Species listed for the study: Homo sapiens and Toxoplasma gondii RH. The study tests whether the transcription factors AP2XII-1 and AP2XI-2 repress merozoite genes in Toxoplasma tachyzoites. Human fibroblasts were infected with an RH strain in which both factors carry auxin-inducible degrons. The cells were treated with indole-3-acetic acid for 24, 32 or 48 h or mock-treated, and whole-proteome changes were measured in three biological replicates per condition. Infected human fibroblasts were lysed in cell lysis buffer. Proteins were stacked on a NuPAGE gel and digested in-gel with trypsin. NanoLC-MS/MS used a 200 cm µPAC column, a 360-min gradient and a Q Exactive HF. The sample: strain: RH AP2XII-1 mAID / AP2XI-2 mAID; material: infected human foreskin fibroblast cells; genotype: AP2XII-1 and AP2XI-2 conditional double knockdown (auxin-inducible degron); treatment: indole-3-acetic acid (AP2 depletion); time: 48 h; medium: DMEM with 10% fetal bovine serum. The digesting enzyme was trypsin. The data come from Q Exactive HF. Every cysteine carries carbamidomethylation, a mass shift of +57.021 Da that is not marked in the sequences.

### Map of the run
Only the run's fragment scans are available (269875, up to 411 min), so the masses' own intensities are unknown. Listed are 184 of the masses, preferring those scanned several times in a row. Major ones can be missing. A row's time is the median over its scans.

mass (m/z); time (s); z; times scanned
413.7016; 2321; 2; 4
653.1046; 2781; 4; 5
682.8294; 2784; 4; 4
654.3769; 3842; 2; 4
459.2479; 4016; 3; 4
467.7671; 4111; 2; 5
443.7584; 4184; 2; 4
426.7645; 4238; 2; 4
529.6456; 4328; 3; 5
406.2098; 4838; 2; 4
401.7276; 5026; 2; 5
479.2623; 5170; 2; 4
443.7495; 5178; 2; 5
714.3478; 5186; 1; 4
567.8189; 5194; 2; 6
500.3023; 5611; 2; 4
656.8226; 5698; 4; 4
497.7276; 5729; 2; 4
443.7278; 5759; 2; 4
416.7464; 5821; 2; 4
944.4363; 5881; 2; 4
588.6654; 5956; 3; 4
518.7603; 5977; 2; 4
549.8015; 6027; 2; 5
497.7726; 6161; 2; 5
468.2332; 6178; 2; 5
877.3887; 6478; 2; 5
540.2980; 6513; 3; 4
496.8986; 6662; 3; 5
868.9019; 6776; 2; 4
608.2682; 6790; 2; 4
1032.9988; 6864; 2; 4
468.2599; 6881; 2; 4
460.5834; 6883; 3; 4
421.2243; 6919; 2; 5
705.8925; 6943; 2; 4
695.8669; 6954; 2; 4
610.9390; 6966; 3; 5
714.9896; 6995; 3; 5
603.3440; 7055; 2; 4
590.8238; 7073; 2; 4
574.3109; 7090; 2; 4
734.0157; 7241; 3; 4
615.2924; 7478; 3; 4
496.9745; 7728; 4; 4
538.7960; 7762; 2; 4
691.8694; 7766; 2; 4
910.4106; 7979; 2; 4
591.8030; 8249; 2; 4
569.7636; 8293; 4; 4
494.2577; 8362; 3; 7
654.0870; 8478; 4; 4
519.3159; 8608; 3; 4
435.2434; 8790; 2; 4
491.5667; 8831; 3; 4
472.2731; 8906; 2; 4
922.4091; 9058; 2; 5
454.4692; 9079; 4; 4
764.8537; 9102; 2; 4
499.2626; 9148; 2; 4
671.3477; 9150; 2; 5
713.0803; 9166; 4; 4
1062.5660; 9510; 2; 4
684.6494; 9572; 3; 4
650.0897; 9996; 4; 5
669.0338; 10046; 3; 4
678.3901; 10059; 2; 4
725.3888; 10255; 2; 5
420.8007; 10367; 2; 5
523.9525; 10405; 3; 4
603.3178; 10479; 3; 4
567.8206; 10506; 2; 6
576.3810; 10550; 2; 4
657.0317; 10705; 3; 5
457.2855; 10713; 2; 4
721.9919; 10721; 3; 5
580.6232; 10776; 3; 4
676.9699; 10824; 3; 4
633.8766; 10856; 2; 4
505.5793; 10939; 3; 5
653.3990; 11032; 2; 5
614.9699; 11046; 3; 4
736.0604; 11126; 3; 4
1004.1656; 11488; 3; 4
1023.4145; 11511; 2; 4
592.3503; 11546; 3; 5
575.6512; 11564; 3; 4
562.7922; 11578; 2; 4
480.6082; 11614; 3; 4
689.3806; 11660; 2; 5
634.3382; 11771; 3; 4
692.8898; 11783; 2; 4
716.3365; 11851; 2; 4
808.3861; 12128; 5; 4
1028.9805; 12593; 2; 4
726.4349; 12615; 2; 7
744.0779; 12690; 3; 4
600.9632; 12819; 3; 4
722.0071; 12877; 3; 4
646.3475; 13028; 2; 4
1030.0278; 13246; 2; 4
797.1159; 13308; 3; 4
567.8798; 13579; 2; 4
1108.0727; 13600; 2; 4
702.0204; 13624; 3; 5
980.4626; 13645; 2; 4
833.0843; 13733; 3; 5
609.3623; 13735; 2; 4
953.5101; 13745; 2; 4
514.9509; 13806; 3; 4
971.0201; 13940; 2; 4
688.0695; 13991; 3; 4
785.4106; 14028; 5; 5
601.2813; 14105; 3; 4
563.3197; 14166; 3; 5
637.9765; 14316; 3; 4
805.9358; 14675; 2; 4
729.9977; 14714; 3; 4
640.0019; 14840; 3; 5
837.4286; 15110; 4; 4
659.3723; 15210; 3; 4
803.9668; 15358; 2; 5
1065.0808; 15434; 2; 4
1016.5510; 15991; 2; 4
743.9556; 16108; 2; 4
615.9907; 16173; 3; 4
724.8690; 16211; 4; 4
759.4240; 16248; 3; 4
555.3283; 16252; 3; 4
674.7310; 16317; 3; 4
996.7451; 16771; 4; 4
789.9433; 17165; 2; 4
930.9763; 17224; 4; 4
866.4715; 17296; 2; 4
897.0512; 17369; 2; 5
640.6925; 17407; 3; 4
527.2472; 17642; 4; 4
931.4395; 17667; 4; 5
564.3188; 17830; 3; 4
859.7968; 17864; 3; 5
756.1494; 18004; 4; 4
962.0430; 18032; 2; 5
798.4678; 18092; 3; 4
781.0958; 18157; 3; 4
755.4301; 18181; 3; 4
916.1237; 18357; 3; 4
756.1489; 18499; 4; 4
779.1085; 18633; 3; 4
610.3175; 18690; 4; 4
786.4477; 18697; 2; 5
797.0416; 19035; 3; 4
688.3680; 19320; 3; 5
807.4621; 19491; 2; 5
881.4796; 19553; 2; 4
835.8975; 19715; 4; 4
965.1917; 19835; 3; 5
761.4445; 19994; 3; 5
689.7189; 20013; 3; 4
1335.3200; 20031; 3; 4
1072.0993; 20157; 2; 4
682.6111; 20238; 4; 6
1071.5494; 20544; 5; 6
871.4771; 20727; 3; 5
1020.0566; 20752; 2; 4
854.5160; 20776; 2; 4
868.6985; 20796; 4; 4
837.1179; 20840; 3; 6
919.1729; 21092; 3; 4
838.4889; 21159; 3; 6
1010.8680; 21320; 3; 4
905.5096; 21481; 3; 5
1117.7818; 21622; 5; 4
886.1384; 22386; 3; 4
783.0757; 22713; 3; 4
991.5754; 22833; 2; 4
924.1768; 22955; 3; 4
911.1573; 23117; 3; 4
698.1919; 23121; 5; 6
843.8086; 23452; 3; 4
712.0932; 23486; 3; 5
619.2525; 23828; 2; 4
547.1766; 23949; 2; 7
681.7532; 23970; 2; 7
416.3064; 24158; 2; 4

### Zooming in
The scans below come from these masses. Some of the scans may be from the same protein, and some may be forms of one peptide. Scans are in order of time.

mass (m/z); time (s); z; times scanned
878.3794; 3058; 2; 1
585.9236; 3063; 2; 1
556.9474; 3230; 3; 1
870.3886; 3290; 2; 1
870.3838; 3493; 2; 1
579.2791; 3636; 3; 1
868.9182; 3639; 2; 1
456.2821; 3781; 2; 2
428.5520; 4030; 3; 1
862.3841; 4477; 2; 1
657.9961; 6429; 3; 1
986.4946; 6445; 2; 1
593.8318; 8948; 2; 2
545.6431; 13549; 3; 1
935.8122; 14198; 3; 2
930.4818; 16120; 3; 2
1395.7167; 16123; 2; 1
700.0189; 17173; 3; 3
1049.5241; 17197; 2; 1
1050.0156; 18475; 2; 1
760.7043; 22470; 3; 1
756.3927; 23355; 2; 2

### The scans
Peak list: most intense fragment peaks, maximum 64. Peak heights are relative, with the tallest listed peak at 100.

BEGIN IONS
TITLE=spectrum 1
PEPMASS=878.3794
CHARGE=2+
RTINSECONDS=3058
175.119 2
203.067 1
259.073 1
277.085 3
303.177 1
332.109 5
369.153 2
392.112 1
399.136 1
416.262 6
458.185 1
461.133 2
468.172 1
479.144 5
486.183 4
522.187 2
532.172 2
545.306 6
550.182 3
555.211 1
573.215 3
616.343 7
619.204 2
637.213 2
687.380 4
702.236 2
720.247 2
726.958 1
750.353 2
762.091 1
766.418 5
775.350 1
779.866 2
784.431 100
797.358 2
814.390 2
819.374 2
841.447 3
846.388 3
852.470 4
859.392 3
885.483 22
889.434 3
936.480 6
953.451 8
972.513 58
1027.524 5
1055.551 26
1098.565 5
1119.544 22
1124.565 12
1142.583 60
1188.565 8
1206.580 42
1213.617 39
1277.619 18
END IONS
Assignment: SDEM[+15.9949]ASM[+15.9949]STPAAELQR
How sure: very strong
Source protein: Serpin (Serine proteinase inhibitor) superfamily protein (TGRH88_060560, A0A7J6JUB9, Toxoplasma gondii)
Fragment annotation: 175.12 y_1, 203.07 b_2, 259.07 internal EM[+15.9949]-H2O, 277.09 internal EM[+15.9949], 303.18 y_2, 332.11 b_3, 392.11 internal DEM[+15.9949], 416.26 y_3, 461.13 b_4-H2O, 479.14 b_4, 486.18 b_5-CH4SO, 522.19 a_5, 532.17 b_5-H2O, 545.31 y_4, 550.18 b_5, 573.22 b_6-CH4SO, 616.34 y_5, 619.20 b_6-H2O, 637.21 b_6, 687.38 y_6, 720.25 b_7-CH4SO, 766.42 y_7-H2O, 784.43 y_7, 846.39 precursor-CH4SO^2, 885.48 y_8, 972.51 y_9, 1055.55 y_10-CH4SO, 1119.54 y_10, 1142.58 y_11-CH4SO, 1188.57 y_11-H2O, 1206.58 y_11, 1213.62 y_12-CH4SO, 1277.62 y_12

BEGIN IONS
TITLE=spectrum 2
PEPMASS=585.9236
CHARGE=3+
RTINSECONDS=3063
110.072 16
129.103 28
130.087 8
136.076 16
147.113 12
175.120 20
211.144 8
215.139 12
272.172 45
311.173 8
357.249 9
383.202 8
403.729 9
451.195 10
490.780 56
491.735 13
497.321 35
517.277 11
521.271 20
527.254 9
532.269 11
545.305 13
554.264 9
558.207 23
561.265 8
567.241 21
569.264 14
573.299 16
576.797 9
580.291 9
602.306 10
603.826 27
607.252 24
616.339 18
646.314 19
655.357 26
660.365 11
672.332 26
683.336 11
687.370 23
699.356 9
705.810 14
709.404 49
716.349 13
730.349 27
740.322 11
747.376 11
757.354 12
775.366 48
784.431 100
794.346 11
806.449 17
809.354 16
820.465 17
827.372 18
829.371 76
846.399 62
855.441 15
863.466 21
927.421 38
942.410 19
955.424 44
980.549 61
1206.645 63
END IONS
Same neutral mass as scan 1, at another charge and at about the same time. Shared peaks include scan 1's y_1, y_4, y_5, y_6 and y_7.
Assignment: SDEM[+15.9949]ASM[+15.9949]STPAAELQR
How sure: strong
Source protein: Serpin (Serine proteinase inhibitor) superfamily protein (TGRH88_060560, A0A7J6JUB9, Toxoplasma gondii)
Fragment annotation: 175.12 y_1, 545.31 y_4, 616.34 y_5, 687.37 y_6, 784.43 y_7

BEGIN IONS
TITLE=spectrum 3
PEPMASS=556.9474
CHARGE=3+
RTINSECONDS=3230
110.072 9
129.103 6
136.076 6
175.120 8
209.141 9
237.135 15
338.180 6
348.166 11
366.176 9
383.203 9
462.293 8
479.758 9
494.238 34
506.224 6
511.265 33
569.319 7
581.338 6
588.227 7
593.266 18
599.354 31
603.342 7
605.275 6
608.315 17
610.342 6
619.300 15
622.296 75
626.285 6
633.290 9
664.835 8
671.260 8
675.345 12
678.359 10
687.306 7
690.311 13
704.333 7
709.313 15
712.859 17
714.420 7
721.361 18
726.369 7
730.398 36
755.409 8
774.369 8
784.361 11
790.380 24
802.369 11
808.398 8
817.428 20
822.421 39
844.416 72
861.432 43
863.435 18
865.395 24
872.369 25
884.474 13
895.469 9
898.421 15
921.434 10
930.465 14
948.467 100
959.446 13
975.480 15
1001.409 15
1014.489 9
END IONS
Assignment: HVEQQVSMMHTTLK
How sure: very strong
Source protein: Serpin (Serine proteinase inhibitor) superfamily protein (TGRH88_060560, A0A7J6JUB9, Toxoplasma gondii)
Fragment annotation: 110.07 immonium H, 129.10 y_1-H2O, 209.14 a_2, 237.14 b_2, 338.18 a_3, 348.17 b_3-H2O, 366.18 b_3, 462.29 y_4, 494.24 b_4, 581.34 y_5-H2O, 599.35 y_5, 605.28 b_5-NH3, 622.30 b_5, 704.33 b_6-NH3, 721.36 b_6, 730.40 y_6, 790.38 b_7-H2O, 808.40 b_7, 844.42 y_7-NH3, 861.43 y_7, 921.43 b_8-H2O, 930.47 y_8-H2O, 948.47 y_8

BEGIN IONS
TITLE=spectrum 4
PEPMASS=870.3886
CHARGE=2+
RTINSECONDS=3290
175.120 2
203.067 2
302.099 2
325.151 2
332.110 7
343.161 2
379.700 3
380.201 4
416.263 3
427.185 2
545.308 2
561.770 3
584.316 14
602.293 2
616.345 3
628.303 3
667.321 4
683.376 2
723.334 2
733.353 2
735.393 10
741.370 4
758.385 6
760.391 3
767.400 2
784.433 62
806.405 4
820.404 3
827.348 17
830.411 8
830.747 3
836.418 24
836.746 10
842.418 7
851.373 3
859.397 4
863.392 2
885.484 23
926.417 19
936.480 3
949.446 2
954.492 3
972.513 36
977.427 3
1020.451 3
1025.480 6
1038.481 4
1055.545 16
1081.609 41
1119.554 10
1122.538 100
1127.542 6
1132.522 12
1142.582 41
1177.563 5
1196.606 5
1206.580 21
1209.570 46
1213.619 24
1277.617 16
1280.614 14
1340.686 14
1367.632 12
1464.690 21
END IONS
Relative to scan 1, the neutral mass is about 15.98 Da lighter. Recurring here: that scan's y_4, y_5, y_7, y_8, y_9, y_10, y_11 and y_12.
Assignment: SDEMASM[+15.9949]STPAAELQR
How sure: very strong
Source protein: Serpin (Serine proteinase inhibitor) superfamily protein (TGRH88_060560, A0A7J6JUB9, Toxoplasma gondii)
Fragment annotation: 175.12 y_1, 203.07 b_2, 332.11 b_3, 416.26 y_3, 545.31 y_4, 616.35 y_5, 767.40 y_7-NH3, 784.43 y_7, 885.48 y_8, 972.51 y_9, 1055.55 y_10-CH4SO, 1119.55 y_10, 1142.58 y_11-CH4SO, 1206.58 y_11, 1213.62 y_12-CH4SO, 1277.62 y_12
Likely interfering peptide: SVSPSASPVVCYQSNR, charge 2, m/z 869.42; its peaks: 667.32 y_5, 827.35 y_6, 926.42 y_7, 1025.48 y_8, 1122.54 y_9, 1209.57 y_10, 1280.61 y_11, 1464.69 y_13

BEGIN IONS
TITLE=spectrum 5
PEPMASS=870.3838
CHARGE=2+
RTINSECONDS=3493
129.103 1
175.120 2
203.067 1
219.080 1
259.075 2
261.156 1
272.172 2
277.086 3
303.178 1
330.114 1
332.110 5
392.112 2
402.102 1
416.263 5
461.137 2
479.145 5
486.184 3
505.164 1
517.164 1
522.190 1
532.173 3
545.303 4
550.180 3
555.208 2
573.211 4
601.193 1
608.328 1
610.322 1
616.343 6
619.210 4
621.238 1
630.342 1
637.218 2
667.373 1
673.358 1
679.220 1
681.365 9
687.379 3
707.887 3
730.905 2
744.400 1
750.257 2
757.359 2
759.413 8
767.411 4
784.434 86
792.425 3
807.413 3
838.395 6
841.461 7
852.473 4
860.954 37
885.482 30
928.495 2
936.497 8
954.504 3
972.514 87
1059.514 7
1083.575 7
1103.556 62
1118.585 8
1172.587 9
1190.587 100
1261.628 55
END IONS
The same precursor as scan 4, but 3 min later. A modification may sit on another residue here, which would move the fragments between the two sites. The peaks in common include that scan's b_3, y_1, y_3, y_4, y_5, y_7, y_8 and y_9.
Assignment: SDEM[+15.9949]ASMSTPAAELQR
How sure: very strong
Source protein: Serpin (Serine proteinase inhibitor) superfamily protein (TGRH88_060560, A0A7J6JUB9, Toxoplasma gondii)
Fragment annotation: 175.12 y_1, 203.07 b_2, 219.08 internal M[+15.9949]A, 259.08 internal EM[+15.9949]-H2O, 277.09 internal EM[+15.9949], 303.18 y_2, 332.11 b_3, 392.11 internal DEM[+15.9949], 416.26 y_3, 461.14 b_4-H2O, 479.15 b_4, 486.18 b_5-CH4SO, 522.19 a_5, 532.17 b_5-H2O, 545.30 y_4, 550.18 b_5, 610.32 internal PAAELQ, 616.34 y_5, 619.21 b_6-H2O, 637.22 b_6, 687.38 y_6, 767.41 y_7-NH3, 784.43 y_7, 885.48 y_8, 954.50 y_9-H2O, 972.51 y_9, 1103.56 y_10, 1172.59 y_11-H2O, 1190.59 y_11, 1261.63 y_12

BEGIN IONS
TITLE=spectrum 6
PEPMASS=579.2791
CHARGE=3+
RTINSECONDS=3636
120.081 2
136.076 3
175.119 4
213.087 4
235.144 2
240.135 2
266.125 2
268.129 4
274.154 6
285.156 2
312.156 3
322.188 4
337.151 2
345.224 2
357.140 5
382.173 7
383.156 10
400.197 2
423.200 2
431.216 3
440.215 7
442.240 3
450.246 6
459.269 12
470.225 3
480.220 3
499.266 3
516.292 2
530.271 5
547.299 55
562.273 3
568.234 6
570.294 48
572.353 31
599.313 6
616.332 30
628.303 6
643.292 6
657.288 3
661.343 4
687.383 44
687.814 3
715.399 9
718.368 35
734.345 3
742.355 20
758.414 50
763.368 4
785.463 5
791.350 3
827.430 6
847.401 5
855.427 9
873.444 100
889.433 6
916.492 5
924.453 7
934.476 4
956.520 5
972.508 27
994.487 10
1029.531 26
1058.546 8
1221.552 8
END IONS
Assignment: VYVHQDFEGNPQFR
How sure: very strong
Source protein: Serpin (Serine proteinase inhibitor) superfamily protein (TGRH88_060560, A0A7J6JUB9, Toxoplasma gondii)
Fragment annotation: 120.08 immonium F, 136.08 immonium Y, 175.12 y_1, 235.14 a_2, 274.15 y_4^2, 322.19 y_2, 400.20 internal YVH, 450.25 y_3, 480.22 internal VHQD, 499.27 b_4, 530.27 y_4-NH3, 547.30 y_4, 661.34 y_5, 687.81 y_11^2, 718.37 y_6, 742.36 b_6, 847.40 y_7, 889.43 b_7, 994.49 y_8

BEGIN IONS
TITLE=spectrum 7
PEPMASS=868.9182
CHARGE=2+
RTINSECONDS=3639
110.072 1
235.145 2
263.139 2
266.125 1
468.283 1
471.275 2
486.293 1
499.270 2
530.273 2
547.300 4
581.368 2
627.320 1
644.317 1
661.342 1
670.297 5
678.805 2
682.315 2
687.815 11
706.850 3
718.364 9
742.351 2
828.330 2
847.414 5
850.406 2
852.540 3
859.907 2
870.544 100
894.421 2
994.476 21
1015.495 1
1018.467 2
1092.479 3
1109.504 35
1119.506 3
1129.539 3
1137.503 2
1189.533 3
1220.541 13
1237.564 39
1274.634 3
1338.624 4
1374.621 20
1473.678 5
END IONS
Assignment: VYVHQDFEGNPQFR with an M+1 precursor
How sure: very strong
Source protein: Serpin (Serine proteinase inhibitor) superfamily protein (TGRH88_060560, A0A7J6JUB9, Toxoplasma gondii)
Fragment annotation: 110.07 immonium H, 235.15 a_2, 263.14 b_2, 266.13 internal HQ, 471.28 a_4, 499.27 b_4, 530.27 y_4-NH3, 547.30 y_4, 644.32 y_5-NH3, 661.34 y_5, 678.81 y_11-H2O^2, 687.82 y_11^2, 718.36 y_6, 742.35 b_6, 847.41 y_7, 859.91 precursor-NH3^2, 994.48 y_8, 1018.47 b_8, 1092.48 y_9-NH3, 1109.50 y_9, 1189.53 b_10, 1220.54 y_10-NH3, 1237.56 y_10, 1374.62 y_11, 1473.68 y_12

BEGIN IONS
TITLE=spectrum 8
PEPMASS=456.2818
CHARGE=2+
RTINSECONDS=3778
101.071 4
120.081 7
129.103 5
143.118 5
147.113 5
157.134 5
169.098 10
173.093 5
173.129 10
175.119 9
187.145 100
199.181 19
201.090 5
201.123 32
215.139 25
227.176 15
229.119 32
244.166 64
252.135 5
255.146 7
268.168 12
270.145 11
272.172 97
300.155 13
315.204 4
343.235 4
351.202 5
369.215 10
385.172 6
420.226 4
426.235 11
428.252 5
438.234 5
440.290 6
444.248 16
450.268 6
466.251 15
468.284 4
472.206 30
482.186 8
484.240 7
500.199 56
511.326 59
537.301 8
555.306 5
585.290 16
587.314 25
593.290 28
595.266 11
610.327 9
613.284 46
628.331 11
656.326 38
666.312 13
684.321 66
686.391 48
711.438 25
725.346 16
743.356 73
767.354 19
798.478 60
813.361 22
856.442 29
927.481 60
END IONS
Assignment: LSSLPAVPK
How sure: very strong
Source protein: Serpin (Serine proteinase inhibitor) superfamily protein (TGRH88_060560, A0A7J6JUB9, Toxoplasma gondii)
Fragment annotation: 129.10 y_1-H2O, 147.11 y_1, 173.13 a_2, 201.12 b_2, 244.17 y_2, 270.15 b_3-H2O, 343.24 y_3, 511.33 y_5, 711.44 y_7, 798.48 y_8

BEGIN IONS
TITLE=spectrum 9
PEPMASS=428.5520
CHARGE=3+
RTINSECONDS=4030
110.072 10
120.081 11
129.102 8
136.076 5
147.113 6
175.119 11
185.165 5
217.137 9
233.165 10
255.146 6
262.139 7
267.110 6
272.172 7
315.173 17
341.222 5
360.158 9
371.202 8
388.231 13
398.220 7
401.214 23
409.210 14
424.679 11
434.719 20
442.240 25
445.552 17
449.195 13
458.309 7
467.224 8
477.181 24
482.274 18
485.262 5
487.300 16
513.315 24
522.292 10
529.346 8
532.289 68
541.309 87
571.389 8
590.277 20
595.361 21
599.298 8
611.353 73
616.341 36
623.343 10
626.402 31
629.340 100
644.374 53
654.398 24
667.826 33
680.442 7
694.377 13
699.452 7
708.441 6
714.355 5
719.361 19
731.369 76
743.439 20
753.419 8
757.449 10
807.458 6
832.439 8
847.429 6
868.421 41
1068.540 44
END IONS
Assignment: DSHHLATLFDK
How sure: very strong
Source protein: Serpin (Serine proteinase inhibitor) superfamily protein (TGRH88_060560, A0A7J6JUB9, Toxoplasma gondii)
Fragment annotation: 110.07 immonium H, 120.08 immonium F, 129.10 y_1-H2O, 147.11 y_1, 262.14 y_2, 409.21 y_3, 477.18 b_4, 522.29 y_4, 532.29 y_9-H2O^2, 590.28 b_5, 623.34 y_5, 694.38 y_6, 807.46 y_7

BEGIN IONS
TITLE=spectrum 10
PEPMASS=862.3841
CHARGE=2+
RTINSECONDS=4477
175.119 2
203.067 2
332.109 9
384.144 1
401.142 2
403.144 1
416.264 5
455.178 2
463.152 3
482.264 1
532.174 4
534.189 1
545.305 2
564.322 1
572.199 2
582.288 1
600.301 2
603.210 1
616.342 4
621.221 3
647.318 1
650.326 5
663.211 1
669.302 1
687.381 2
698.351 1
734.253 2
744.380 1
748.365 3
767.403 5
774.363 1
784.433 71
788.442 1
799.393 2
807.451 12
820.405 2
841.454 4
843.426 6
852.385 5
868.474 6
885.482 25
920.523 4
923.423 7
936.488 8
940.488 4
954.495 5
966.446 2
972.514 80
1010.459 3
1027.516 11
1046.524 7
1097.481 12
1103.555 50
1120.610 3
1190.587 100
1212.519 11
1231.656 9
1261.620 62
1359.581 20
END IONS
Compared with scan 5, this peptide measures about 16.00 Da lighter. Shared peaks include scan 5's y_5, y_6, y_7, y_8, y_9, y_10, y_11 and y_12. Moved by the same mass: that scan's b_4 to 463.15, b_5 to 534.19, b_6 to 621.22.
Assignment: SDEMASMSTPAAELQR
How sure: very strong
Source protein: Serpin (Serine proteinase inhibitor) superfamily protein (TGRH88_060560, A0A7J6JUB9, Toxoplasma gondii)
Fragment annotation: 175.12 y_1, 203.07 b_2, 332.11 b_3, 416.26 y_3, 463.15 b_4, 482.26 internal PAAEL, 534.19 b_5, 545.31 y_4, 603.21 b_6-H2O, 616.34 y_5, 621.22 b_6, 687.38 y_6, 734.25 b_7-H2O, 767.40 y_7-NH3, 784.43 y_7, 885.48 y_8, 954.50 y_9-H2O, 972.51 y_9, 1103.56 y_10, 1190.59 y_11, 1261.62 y_12

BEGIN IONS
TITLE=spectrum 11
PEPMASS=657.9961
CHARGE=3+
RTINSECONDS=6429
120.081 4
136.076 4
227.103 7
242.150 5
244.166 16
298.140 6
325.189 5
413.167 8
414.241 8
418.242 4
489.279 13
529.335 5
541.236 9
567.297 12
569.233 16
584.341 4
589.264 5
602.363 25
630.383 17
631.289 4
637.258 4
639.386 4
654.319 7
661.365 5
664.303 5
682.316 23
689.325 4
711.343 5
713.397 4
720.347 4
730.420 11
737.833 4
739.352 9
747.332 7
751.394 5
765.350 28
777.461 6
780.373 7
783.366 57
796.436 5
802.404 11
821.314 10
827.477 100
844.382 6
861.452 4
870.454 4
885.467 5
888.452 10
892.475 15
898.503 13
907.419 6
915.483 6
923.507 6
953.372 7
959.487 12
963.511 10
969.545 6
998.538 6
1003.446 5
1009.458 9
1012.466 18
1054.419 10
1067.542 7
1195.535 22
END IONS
Assignment: LDQEGFSPEAAPQLAVGSR
How sure: strong
Source protein: Serpin (Serine proteinase inhibitor) superfamily protein (TGRH88_060560, A0A7J6JUB9, Toxoplasma gondii)
Fragment annotation: 120.08 immonium F, 298.14 internal PEA, 414.24 y_8^2, 418.24 y_4, 489.28 y_5, 602.36 y_6, 713.40 y_7-NH3, 730.42 y_7, 827.48 y_8, 898.50 y_9, 969.55 y_10, 1003.45 b_9

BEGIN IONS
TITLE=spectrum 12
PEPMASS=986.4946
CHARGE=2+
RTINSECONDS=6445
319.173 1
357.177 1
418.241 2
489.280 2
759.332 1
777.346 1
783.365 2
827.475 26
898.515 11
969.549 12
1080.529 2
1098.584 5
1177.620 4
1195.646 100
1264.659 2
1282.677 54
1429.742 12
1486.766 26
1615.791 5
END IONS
Same neutral mass as scan 11, in a different charge state and at about the same time. Shared peaks include scan 11's y_4, y_5, y_8, y_9 and y_10.
Assignment: LDQEGFSPEAAPQLAVGSR
How sure: very strong
Source protein: Serpin (Serine proteinase inhibitor) superfamily protein (TGRH88_060560, A0A7J6JUB9, Toxoplasma gondii)
Fragment annotation: 319.17 y_3, 357.18 b_3, 418.24 y_4, 489.28 y_5, 759.33 b_7-H2O, 777.35 b_7, 827.48 y_8, 898.52 y_9, 969.55 y_10, 1098.58 y_11, 1195.65 y_12, 1264.66 y_13-H2O, 1282.68 y_13, 1429.74 y_14, 1486.77 y_15

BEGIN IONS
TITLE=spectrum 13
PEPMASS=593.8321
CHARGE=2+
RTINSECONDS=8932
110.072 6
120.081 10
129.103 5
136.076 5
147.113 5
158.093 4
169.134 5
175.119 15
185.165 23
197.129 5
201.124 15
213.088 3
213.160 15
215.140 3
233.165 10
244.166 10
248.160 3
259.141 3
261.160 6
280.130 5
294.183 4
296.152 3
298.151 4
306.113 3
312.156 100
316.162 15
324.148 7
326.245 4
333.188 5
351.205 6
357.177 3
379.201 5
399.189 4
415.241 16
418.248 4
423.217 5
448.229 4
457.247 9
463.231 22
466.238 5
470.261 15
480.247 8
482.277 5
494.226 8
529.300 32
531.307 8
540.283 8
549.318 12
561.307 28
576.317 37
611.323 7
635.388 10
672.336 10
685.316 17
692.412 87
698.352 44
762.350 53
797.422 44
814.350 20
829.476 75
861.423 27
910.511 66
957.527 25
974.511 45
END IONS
Assignment: LVLVSAM[+15.9949]YFK
How sure: very strong
Source protein: Serpin (Serine proteinase inhibitor) superfamily protein (TGRH88_060560, A0A7J6JUB9, Toxoplasma gondii)
Fragment annotation: 120.08 immonium F, 129.10 y_1-H2O, 136.08 immonium Y, 147.11 y_1, 185.17 a_2, 213.16 b_2, 294.18 y_2, 326.25 b_3, 457.25 y_3, 540.28 y_4-CH4SO, 611.32 y_5-CH4SO, 698.35 y_6-CH4SO, 762.35 y_6, 797.42 y_7-CH4SO, 861.42 y_7, 910.51 y_8-CH4SO, 974.51 y_8

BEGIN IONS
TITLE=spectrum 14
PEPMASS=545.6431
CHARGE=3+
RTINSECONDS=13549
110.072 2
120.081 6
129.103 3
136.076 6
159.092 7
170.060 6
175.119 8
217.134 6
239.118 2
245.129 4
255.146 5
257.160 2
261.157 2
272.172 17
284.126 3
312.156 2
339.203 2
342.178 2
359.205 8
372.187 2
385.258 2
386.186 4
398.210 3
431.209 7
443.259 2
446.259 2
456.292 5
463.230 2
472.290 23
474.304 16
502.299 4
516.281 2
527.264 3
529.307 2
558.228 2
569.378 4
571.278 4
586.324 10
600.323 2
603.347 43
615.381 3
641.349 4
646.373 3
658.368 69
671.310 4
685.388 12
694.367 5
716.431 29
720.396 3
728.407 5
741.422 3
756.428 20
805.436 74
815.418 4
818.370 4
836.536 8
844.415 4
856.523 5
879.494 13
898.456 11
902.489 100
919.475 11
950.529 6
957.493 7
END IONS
Assignment: KSAELGVAYIESLVR
How sure: very strong
Source protein: Serpin (Serine proteinase inhibitor) superfamily protein (TGRH88_060560, A0A7J6JUB9, Toxoplasma gondii)
Fragment annotation: 136.08 immonium Y, 175.12 y_1, 257.16 y_2-NH3, 456.29 y_4-H2O, 474.30 y_4, 586.32 b_6, 603.35 y_5, 685.39 b_7, 716.43 y_6, 756.43 b_8, 879.49 y_7, 950.53 y_8

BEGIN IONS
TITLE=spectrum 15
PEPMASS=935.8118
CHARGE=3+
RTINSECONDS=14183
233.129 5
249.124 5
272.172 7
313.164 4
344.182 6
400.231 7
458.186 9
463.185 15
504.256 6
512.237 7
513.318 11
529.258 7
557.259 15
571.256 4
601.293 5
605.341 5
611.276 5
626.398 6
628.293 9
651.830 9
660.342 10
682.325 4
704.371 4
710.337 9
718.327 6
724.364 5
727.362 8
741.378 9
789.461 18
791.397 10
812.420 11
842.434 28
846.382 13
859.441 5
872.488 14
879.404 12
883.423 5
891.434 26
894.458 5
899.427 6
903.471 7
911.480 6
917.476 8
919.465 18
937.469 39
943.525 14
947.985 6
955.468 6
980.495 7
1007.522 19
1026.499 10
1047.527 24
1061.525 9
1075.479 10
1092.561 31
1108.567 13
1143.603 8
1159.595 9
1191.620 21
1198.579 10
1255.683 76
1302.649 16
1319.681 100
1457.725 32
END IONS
Assignment: VDENVVAIALPYSDPNTAM[+15.9949]YIIQPR
How sure: very strong
Source protein: Serpin (Serine proteinase inhibitor) superfamily protein (TGRH88_060560, A0A7J6JUB9, Toxoplasma gondii)
Fragment annotation: 272.17 y_2, 400.23 y_3, 458.19 b_4, 463.19 internal PYSD, 513.32 y_4, 529.26 a_5, 557.26 b_5, 626.40 y_5, 651.83 y_11-NH3^2, 660.34 y_11^2, 710.34 b_7-NH3, 727.36 b_7, 789.46 y_6, 891.43 y_15^2, 894.46 b_9-NH3, 911.48 b_9, 919.47 y_7-NH3, 947.99 y_16^2, 1007.52 y_8, 1108.57 y_9, 1255.68 y_11-CH4SO, 1302.65 y_11-NH3, 1319.68 y_11

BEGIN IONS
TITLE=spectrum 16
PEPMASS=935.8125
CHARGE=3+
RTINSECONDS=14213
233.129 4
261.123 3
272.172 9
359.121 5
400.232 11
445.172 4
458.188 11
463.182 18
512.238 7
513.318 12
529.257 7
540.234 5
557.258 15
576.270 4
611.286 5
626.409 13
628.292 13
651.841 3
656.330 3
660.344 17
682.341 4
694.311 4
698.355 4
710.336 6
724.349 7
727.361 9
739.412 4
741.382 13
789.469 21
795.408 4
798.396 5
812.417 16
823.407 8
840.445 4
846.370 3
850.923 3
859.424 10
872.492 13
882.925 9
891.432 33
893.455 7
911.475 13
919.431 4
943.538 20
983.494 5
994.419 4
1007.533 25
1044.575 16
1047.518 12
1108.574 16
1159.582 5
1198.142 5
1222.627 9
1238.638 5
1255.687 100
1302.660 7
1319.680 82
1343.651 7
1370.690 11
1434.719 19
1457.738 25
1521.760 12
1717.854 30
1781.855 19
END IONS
The same precursor as scan 15. The peaks in common include scan 15's y_4, y_5, y_6, y_8, y_9, y_11, y_11^2 and y_15^2.
Assignment: VDENVVAIALPYSDPNTAM[+15.9949]YIIQPR
How sure: very strong
Source protein: Serpin (Serine proteinase inhibitor) superfamily protein (TGRH88_060560, A0A7J6JUB9, Toxoplasma gondii)
Fragment annotation: 233.13 internal PY-CO, 261.12 internal PY, 272.17 y_2, 359.12 internal DEN, 400.23 y_3, 458.19 b_4, 463.18 internal PYSD, 513.32 y_4, 540.23 b_5-NH3, 557.26 b_5, 626.41 y_5, 651.84 y_11-NH3^2, 656.33 b_6, 660.34 y_11^2, 710.34 b_7-NH3, 727.36 b_7, 789.47 y_6, 823.41 b_8-NH3, 840.45 b_8, 882.93 y_15-NH3^2, 891.43 y_15^2, 911.48 b_9, 943.54 y_8-CH4SO, 983.49 y_17^2, 1007.53 y_8, 1108.57 y_9, 1222.63 y_10, 1255.69 y_11-CH4SO, 1302.66 y_11-NH3, 1319.68 y_11, 1434.72 y_12, 1457.74 y_13-CH4SO, 1521.76 y_13, 1717.85 y_15-CH4SO, 1781.86 y_15

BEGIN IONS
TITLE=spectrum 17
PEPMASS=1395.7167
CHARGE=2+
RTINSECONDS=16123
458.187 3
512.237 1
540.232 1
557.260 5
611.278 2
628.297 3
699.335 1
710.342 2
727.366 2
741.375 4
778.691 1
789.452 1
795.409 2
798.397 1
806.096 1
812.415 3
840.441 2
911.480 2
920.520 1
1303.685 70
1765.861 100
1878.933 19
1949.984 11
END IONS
Assignment: VDENVVAIALPYSDPNTAMYIIQPR with an M+1 precursor
How sure: strong
Source protein: Serpin (Serine proteinase inhibitor) superfamily protein (TGRH88_060560, A0A7J6JUB9, Toxoplasma gondii)
Fragment annotation: 458.19 b_4, 540.23 b_5-NH3, 557.26 b_5, 710.34 b_7-NH3, 727.37 b_7, 789.45 y_6, 840.44 b_8, 911.48 b_9, 920.52 y_7, 1303.69 y_11, 1765.86 y_15, 1878.93 y_16, 1949.98 y_17

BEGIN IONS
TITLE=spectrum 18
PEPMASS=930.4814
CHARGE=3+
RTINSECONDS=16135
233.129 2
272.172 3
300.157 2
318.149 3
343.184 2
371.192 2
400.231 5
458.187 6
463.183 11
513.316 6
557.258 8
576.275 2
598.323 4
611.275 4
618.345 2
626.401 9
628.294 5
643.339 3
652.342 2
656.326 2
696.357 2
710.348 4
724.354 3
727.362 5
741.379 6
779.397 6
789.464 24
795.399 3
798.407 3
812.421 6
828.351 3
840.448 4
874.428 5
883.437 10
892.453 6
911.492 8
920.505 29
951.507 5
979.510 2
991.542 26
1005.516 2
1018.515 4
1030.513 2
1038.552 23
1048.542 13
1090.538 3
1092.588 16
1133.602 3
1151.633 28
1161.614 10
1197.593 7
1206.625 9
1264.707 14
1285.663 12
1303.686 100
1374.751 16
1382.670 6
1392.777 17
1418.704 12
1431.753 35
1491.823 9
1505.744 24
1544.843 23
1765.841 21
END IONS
Relative to scan 15, the neutral mass is about 15.99 Da lighter. The peaks in common include that scan's b_5, b_7, b_9, y_2, y_3, y_4, y_5 and y_6. Shifted by that mass, divided by the ion's charge: scan 15's y_8 to 991.54, y_9 to 1092.59, y_11 to 1303.69, y_11^2 to 652.34, y_15^2 to 883.44.
Assignment: VDENVVAIALPYSDPNTAMYIIQPR
How sure: very strong
Source protein: Serpin (Serine proteinase inhibitor) superfamily protein (TGRH88_060560, A0A7J6JUB9, Toxoplasma gondii)
Fragment annotation: 272.17 y_2, 400.23 y_3, 458.19 b_4, 463.18 internal PYSD, 513.32 y_4, 557.26 b_5, 626.40 y_5, 643.34 y_11-H2O^2, 652.34 y_11^2, 656.33 b_6, 727.36 b_7, 789.46 y_6, 840.45 b_8, 874.43 y_15-H2O^2, 883.44 y_15^2, 911.49 b_9, 920.51 y_7, 991.54 y_8, 1092.59 y_9, 1206.63 y_10, 1285.66 y_11-H2O, 1303.69 y_11, 1418.70 y_12, 1505.74 y_13

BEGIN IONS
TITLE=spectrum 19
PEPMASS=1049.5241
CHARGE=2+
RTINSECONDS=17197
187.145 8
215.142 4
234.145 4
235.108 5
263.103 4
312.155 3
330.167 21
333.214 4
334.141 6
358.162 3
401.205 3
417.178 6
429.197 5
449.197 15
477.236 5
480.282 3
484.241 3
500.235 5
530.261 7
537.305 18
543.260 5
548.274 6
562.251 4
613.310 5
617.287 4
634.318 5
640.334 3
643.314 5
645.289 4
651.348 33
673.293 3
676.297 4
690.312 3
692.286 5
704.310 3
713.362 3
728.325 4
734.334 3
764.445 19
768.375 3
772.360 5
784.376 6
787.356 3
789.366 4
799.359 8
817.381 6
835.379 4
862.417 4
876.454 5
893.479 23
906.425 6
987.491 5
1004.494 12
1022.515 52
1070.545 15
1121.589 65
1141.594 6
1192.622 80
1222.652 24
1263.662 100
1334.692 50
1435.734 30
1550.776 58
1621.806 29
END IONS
Assignment: TLDFADTAAAVEEINGFVSK
How sure: very strong
Source protein: Serpin (Serine proteinase inhibitor) superfamily protein (TGRH88_060560, A0A7J6JUB9, Toxoplasma gondii)
Fragment annotation: 187.15 a_2, 215.14 b_2, 234.15 y_2, 235.11 internal DF-CO, 263.10 internal DF, 312.16 b_3-H2O, 330.17 b_3, 333.21 y_3, 334.14 internal DFA, 358.16 internal VEE, 429.20 internal AVEE, 477.24 b_4, 480.28 y_4, 530.26 b_5-H2O, 537.31 y_5, 548.27 b_5, 634.32 y_6-NH3, 645.29 b_6-H2O, 651.35 y_6, 817.38 b_8-H2O, 835.38 b_8, 876.45 y_8-NH3, 893.48 y_8, 906.43 b_9, 1022.52 y_9, 1121.59 y_10, 1192.62 y_11, 1263.66 y_12, 1334.69 y_13, 1435.73 y_14, 1550.78 y_15, 1621.81 y_16

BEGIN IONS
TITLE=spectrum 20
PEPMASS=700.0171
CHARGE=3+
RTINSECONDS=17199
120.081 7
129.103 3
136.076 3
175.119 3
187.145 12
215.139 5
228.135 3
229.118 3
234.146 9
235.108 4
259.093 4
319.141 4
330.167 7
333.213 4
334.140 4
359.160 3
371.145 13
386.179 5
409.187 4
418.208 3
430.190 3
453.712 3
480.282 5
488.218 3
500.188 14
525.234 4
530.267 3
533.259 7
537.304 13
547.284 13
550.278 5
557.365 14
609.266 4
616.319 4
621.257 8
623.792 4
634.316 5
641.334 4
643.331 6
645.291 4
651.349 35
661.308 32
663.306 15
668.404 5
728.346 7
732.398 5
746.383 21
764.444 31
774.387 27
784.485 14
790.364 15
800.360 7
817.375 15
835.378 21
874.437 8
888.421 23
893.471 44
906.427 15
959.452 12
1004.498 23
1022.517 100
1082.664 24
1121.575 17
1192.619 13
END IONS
Same neutral mass as scan 19, at another charge and at about the same time. Shared peaks include scan 19's y_3, y_4, y_5, y_6, y_8, y_9, y_10 and y_11.
Assignment: TLDFADTAAAVEEINGFVSK
How sure: very strong
Source protein: Serpin (Serine proteinase inhibitor) superfamily protein (TGRH88_060560, A0A7J6JUB9, Toxoplasma gondii)
Fragment annotation: 120.08 immonium F, 129.10 y_1-H2O, 187.15 a_2, 215.14 b_2, 228.14 internal IN, 229.12 internal LD, 234.15 y_2, 259.09 internal EE, 319.14 internal NGF, 330.17 b_3, 333.21 y_3, 334.14 internal DFA, 418.21 internal NGFV, 480.28 y_4, 530.27 b_5-H2O, 537.30 y_5, 634.32 y_6-NH3, 645.29 b_6-H2O, 651.35 y_6, 663.31 b_6, 764.44 y_7, 817.38 b_8-H2O, 835.38 b_8, 888.42 b_9-H2O, 893.47 y_8, 906.43 b_9, 959.45 b_10-H2O, 1004.50 y_9-H2O, 1022.52 y_9, 1121.58 y_10, 1192.62 y_11

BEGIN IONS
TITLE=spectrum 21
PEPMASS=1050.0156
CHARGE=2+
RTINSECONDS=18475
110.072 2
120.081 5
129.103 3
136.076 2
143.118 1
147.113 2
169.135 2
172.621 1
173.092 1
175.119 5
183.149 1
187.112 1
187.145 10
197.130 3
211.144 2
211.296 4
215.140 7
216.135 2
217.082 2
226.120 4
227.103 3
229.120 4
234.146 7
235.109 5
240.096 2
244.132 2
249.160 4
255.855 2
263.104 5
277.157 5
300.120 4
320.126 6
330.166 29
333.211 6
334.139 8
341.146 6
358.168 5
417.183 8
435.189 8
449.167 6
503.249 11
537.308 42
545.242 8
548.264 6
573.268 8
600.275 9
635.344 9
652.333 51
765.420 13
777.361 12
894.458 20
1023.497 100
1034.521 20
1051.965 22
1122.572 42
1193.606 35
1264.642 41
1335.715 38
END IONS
Relative to scan 19, the neutral mass is about 0.98 Da heavier. Recurring here: scan 19's b_2, b_3, y_2, y_3 and y_5. Moved by the same mass: that scan's y_6 to 652.33, y_8 to 894.46, y_9 to 1023.50, y_10 to 1122.57, y_11 to 1193.61.
Assignment: TLDFADTAAAVEEIN[+0.9840]GFVSK
How sure: very strong
Source protein: Serpin (Serine proteinase inhibitor) superfamily protein (TGRH88_060560, A0A7J6JUB9, Toxoplasma gondii)
Fragment annotation: 120.08 immonium F, 129.10 y_1-H2O, 147.11 y_1, 173.09 internal TA, 187.15 a_2, 197.13 b_2-H2O, 215.14 b_2, 216.14 y_2-H2O, 217.08 internal DT, 226.12 internal TAA-H2O, 229.12 internal LD, 234.15 y_2, 235.11 internal DF-CO, 244.13 internal TAA, 263.10 internal DF, 320.13 internal N[+0.9840]GF, 330.17 b_3, 333.21 y_3, 334.14 internal DFA, 435.19 internal FADT, 449.17 internal DFAD, 537.31 y_5, 652.33 y_6, 765.42 y_7, 894.46 y_8, 1023.50 y_9, 1122.57 y_10, 1193.61 y_11, 1264.64 y_12

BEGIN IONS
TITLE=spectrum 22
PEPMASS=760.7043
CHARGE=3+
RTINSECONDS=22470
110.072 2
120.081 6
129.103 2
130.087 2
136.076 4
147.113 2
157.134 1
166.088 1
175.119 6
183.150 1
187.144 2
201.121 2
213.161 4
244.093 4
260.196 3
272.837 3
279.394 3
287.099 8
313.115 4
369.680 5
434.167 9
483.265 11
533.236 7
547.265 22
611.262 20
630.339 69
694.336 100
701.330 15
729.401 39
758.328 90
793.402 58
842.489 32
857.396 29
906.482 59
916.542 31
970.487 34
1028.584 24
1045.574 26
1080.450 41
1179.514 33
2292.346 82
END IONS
Assignment: DGNFVM[+15.9949]SPFSVLLVFAM[+31.9898]AMR
How sure: very weak
Next best: DGNFVM[+15.9949]SPFSVLLVFAMAM[+31.9898]R - very weak
Source protein: Serpin (Serine proteinase inhibitor) superfamily protein (TGRH88_060560, A0A7J6JUB9, Toxoplasma gondii), if the peptide is right
Fragment annotation (top candidate): 120.08 immonium F, 175.12 y_1, 287.10 b_3, 434.17 b_4, 533.24 b_5, 611.26 y_5, 758.33 y_6, 857.40 y_7, 970.49 y_8, 1080.45 b_10-H2O, 1179.51 b_11-H2O

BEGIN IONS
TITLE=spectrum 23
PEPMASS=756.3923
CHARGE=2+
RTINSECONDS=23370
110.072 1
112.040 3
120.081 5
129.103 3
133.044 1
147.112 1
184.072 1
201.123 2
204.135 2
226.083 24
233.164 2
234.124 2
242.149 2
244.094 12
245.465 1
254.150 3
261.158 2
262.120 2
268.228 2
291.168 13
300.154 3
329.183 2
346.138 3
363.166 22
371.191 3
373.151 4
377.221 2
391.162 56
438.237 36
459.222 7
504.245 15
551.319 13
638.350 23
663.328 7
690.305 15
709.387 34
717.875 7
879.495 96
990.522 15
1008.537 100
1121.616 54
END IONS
Assignment: [+42.0106]-SNFLEGLASIFSGK
How sure: very strong
Source protein: Serpin (Serine proteinase inhibitor) superfamily protein (TGRH88_060560, A0A7J6JUB9, Toxoplasma gondii)
Fragment annotation: 120.08 immonium F, 129.10 y_1-H2O, 147.11 y_1, 201.12 internal SI, 204.14 y_2, 226.08 b_2-H2O, 233.16 internal FL-CO, 234.12 internal NF-CO, 242.15 internal GLA, 244.09 b_2, 261.16 internal FL, 262.12 internal NF, 291.17 y_3, 300.15 internal LEG, 329.18 internal GLAS, 363.17 a_3, 371.19 internal EGLA, 373.15 b_3-H2O, 391.16 b_3, 438.24 y_4, 504.25 b_4, 551.32 y_5, 638.35 y_6, 690.31 b_6, 709.39 y_7, 879.50 y_9, 990.52 y_10-H2O, 1008.54 y_10, 1121.62 y_11

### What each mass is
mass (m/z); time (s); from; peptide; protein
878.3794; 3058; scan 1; SDEM[+15.9949]ASM[+15.9949]STPAAELQR; Serpin (Serine proteinase inhibitor) superfamily protein (A0A7J6JUB9)
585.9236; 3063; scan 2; SDEM[+15.9949]ASM[+15.9949]STPAAELQR; Serpin (Serine proteinase inhibitor) superfamily protein (A0A7J6JUB9)
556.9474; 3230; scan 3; HVEQQVSMMHTTLK; Serpin (Serine proteinase inhibitor) superfamily protein (A0A7J6JUB9)
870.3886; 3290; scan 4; SDEMASM[+15.9949]STPAAELQR; Serpin (Serine proteinase inhibitor) superfamily protein (A0A7J6JUB9)
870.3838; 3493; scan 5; SDEM[+15.9949]ASMSTPAAELQR; Serpin (Serine proteinase inhibitor) superfamily protein (A0A7J6JUB9)
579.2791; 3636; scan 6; VYVHQDFEGNPQFR; Serpin (Serine proteinase inhibitor) superfamily protein (A0A7J6JUB9)
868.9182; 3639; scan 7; VYVHQDFEGNPQFR with an M+1 precursor; Serpin (Serine proteinase inhibitor) superfamily protein (A0A7J6JUB9)
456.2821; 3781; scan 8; LSSLPAVPK; Serpin (Serine proteinase inhibitor) superfamily protein (A0A7J6JUB9)
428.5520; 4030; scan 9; DSHHLATLFDK; Serpin (Serine proteinase inhibitor) superfamily protein (A0A7J6JUB9)
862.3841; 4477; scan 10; SDEMASMSTPAAELQR; Serpin (Serine proteinase inhibitor) superfamily protein (A0A7J6JUB9)
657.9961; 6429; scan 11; LDQEGFSPEAAPQLAVGSR; Serpin (Serine proteinase inhibitor) superfamily protein (A0A7J6JUB9)
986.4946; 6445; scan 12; LDQEGFSPEAAPQLAVGSR; Serpin (Serine proteinase inhibitor) superfamily protein (A0A7J6JUB9)
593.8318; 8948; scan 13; LVLVSAM[+15.9949]YFK; Serpin (Serine proteinase inhibitor) superfamily protein (A0A7J6JUB9)
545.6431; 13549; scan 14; KSAELGVAYIESLVR; Serpin (Serine proteinase inhibitor) superfamily protein (A0A7J6JUB9)
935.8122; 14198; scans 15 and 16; VDENVVAIALPYSDPNTAM[+15.9949]YIIQPR; Serpin (Serine proteinase inhibitor) superfamily protein (A0A7J6JUB9)
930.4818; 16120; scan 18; VDENVVAIALPYSDPNTAMYIIQPR; Serpin (Serine proteinase inhibitor) superfamily protein (A0A7J6JUB9)
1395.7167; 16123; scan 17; VDENVVAIALPYSDPNTAMYIIQPR with an M+1 precursor; Serpin (Serine proteinase inhibitor) superfamily protein (A0A7J6JUB9)
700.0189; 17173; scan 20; TLDFADTAAAVEEINGFVSK; Serpin (Serine proteinase inhibitor) superfamily protein (A0A7J6JUB9)
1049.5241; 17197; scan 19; TLDFADTAAAVEEINGFVSK; Serpin (Serine proteinase inhibitor) superfamily protein (A0A7J6JUB9)
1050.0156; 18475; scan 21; TLDFADTAAAVEEIN[+0.9840]GFVSK; Serpin (Serine proteinase inhibitor) superfamily protein (A0A7J6JUB9)
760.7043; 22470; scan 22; DGNFVM[+15.9949]SPFSVLLVFAM[+31.9898]AMR (only a guess); Serpin (Serine proteinase inhibitor) superfamily protein (A0A7J6JUB9), if the peptide is right
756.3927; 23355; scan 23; [+42.0106]-SNFLEGLASIFSGK; Serpin (Serine proteinase inhibitor) superfamily protein (A0A7J6JUB9)

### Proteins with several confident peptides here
- Scans 1, 2, 3, 4, 5, 6, 7, 8, 9, 10, 11, 12, 13, 14, 15, 16, 17, 18, 19, 20, 21 and 23: 11 peptides of Serpin (Serine proteinase inhibitor) superfamily protein (TGRH88_060560, A0A7J6JUB9, Toxoplasma gondii). These scans cover residues 2-15, 20-35, 82-123, 141-160, 181-190, 215-228, 236-271 and 273-287 of its 432 residues. Scan 22 may belong here too.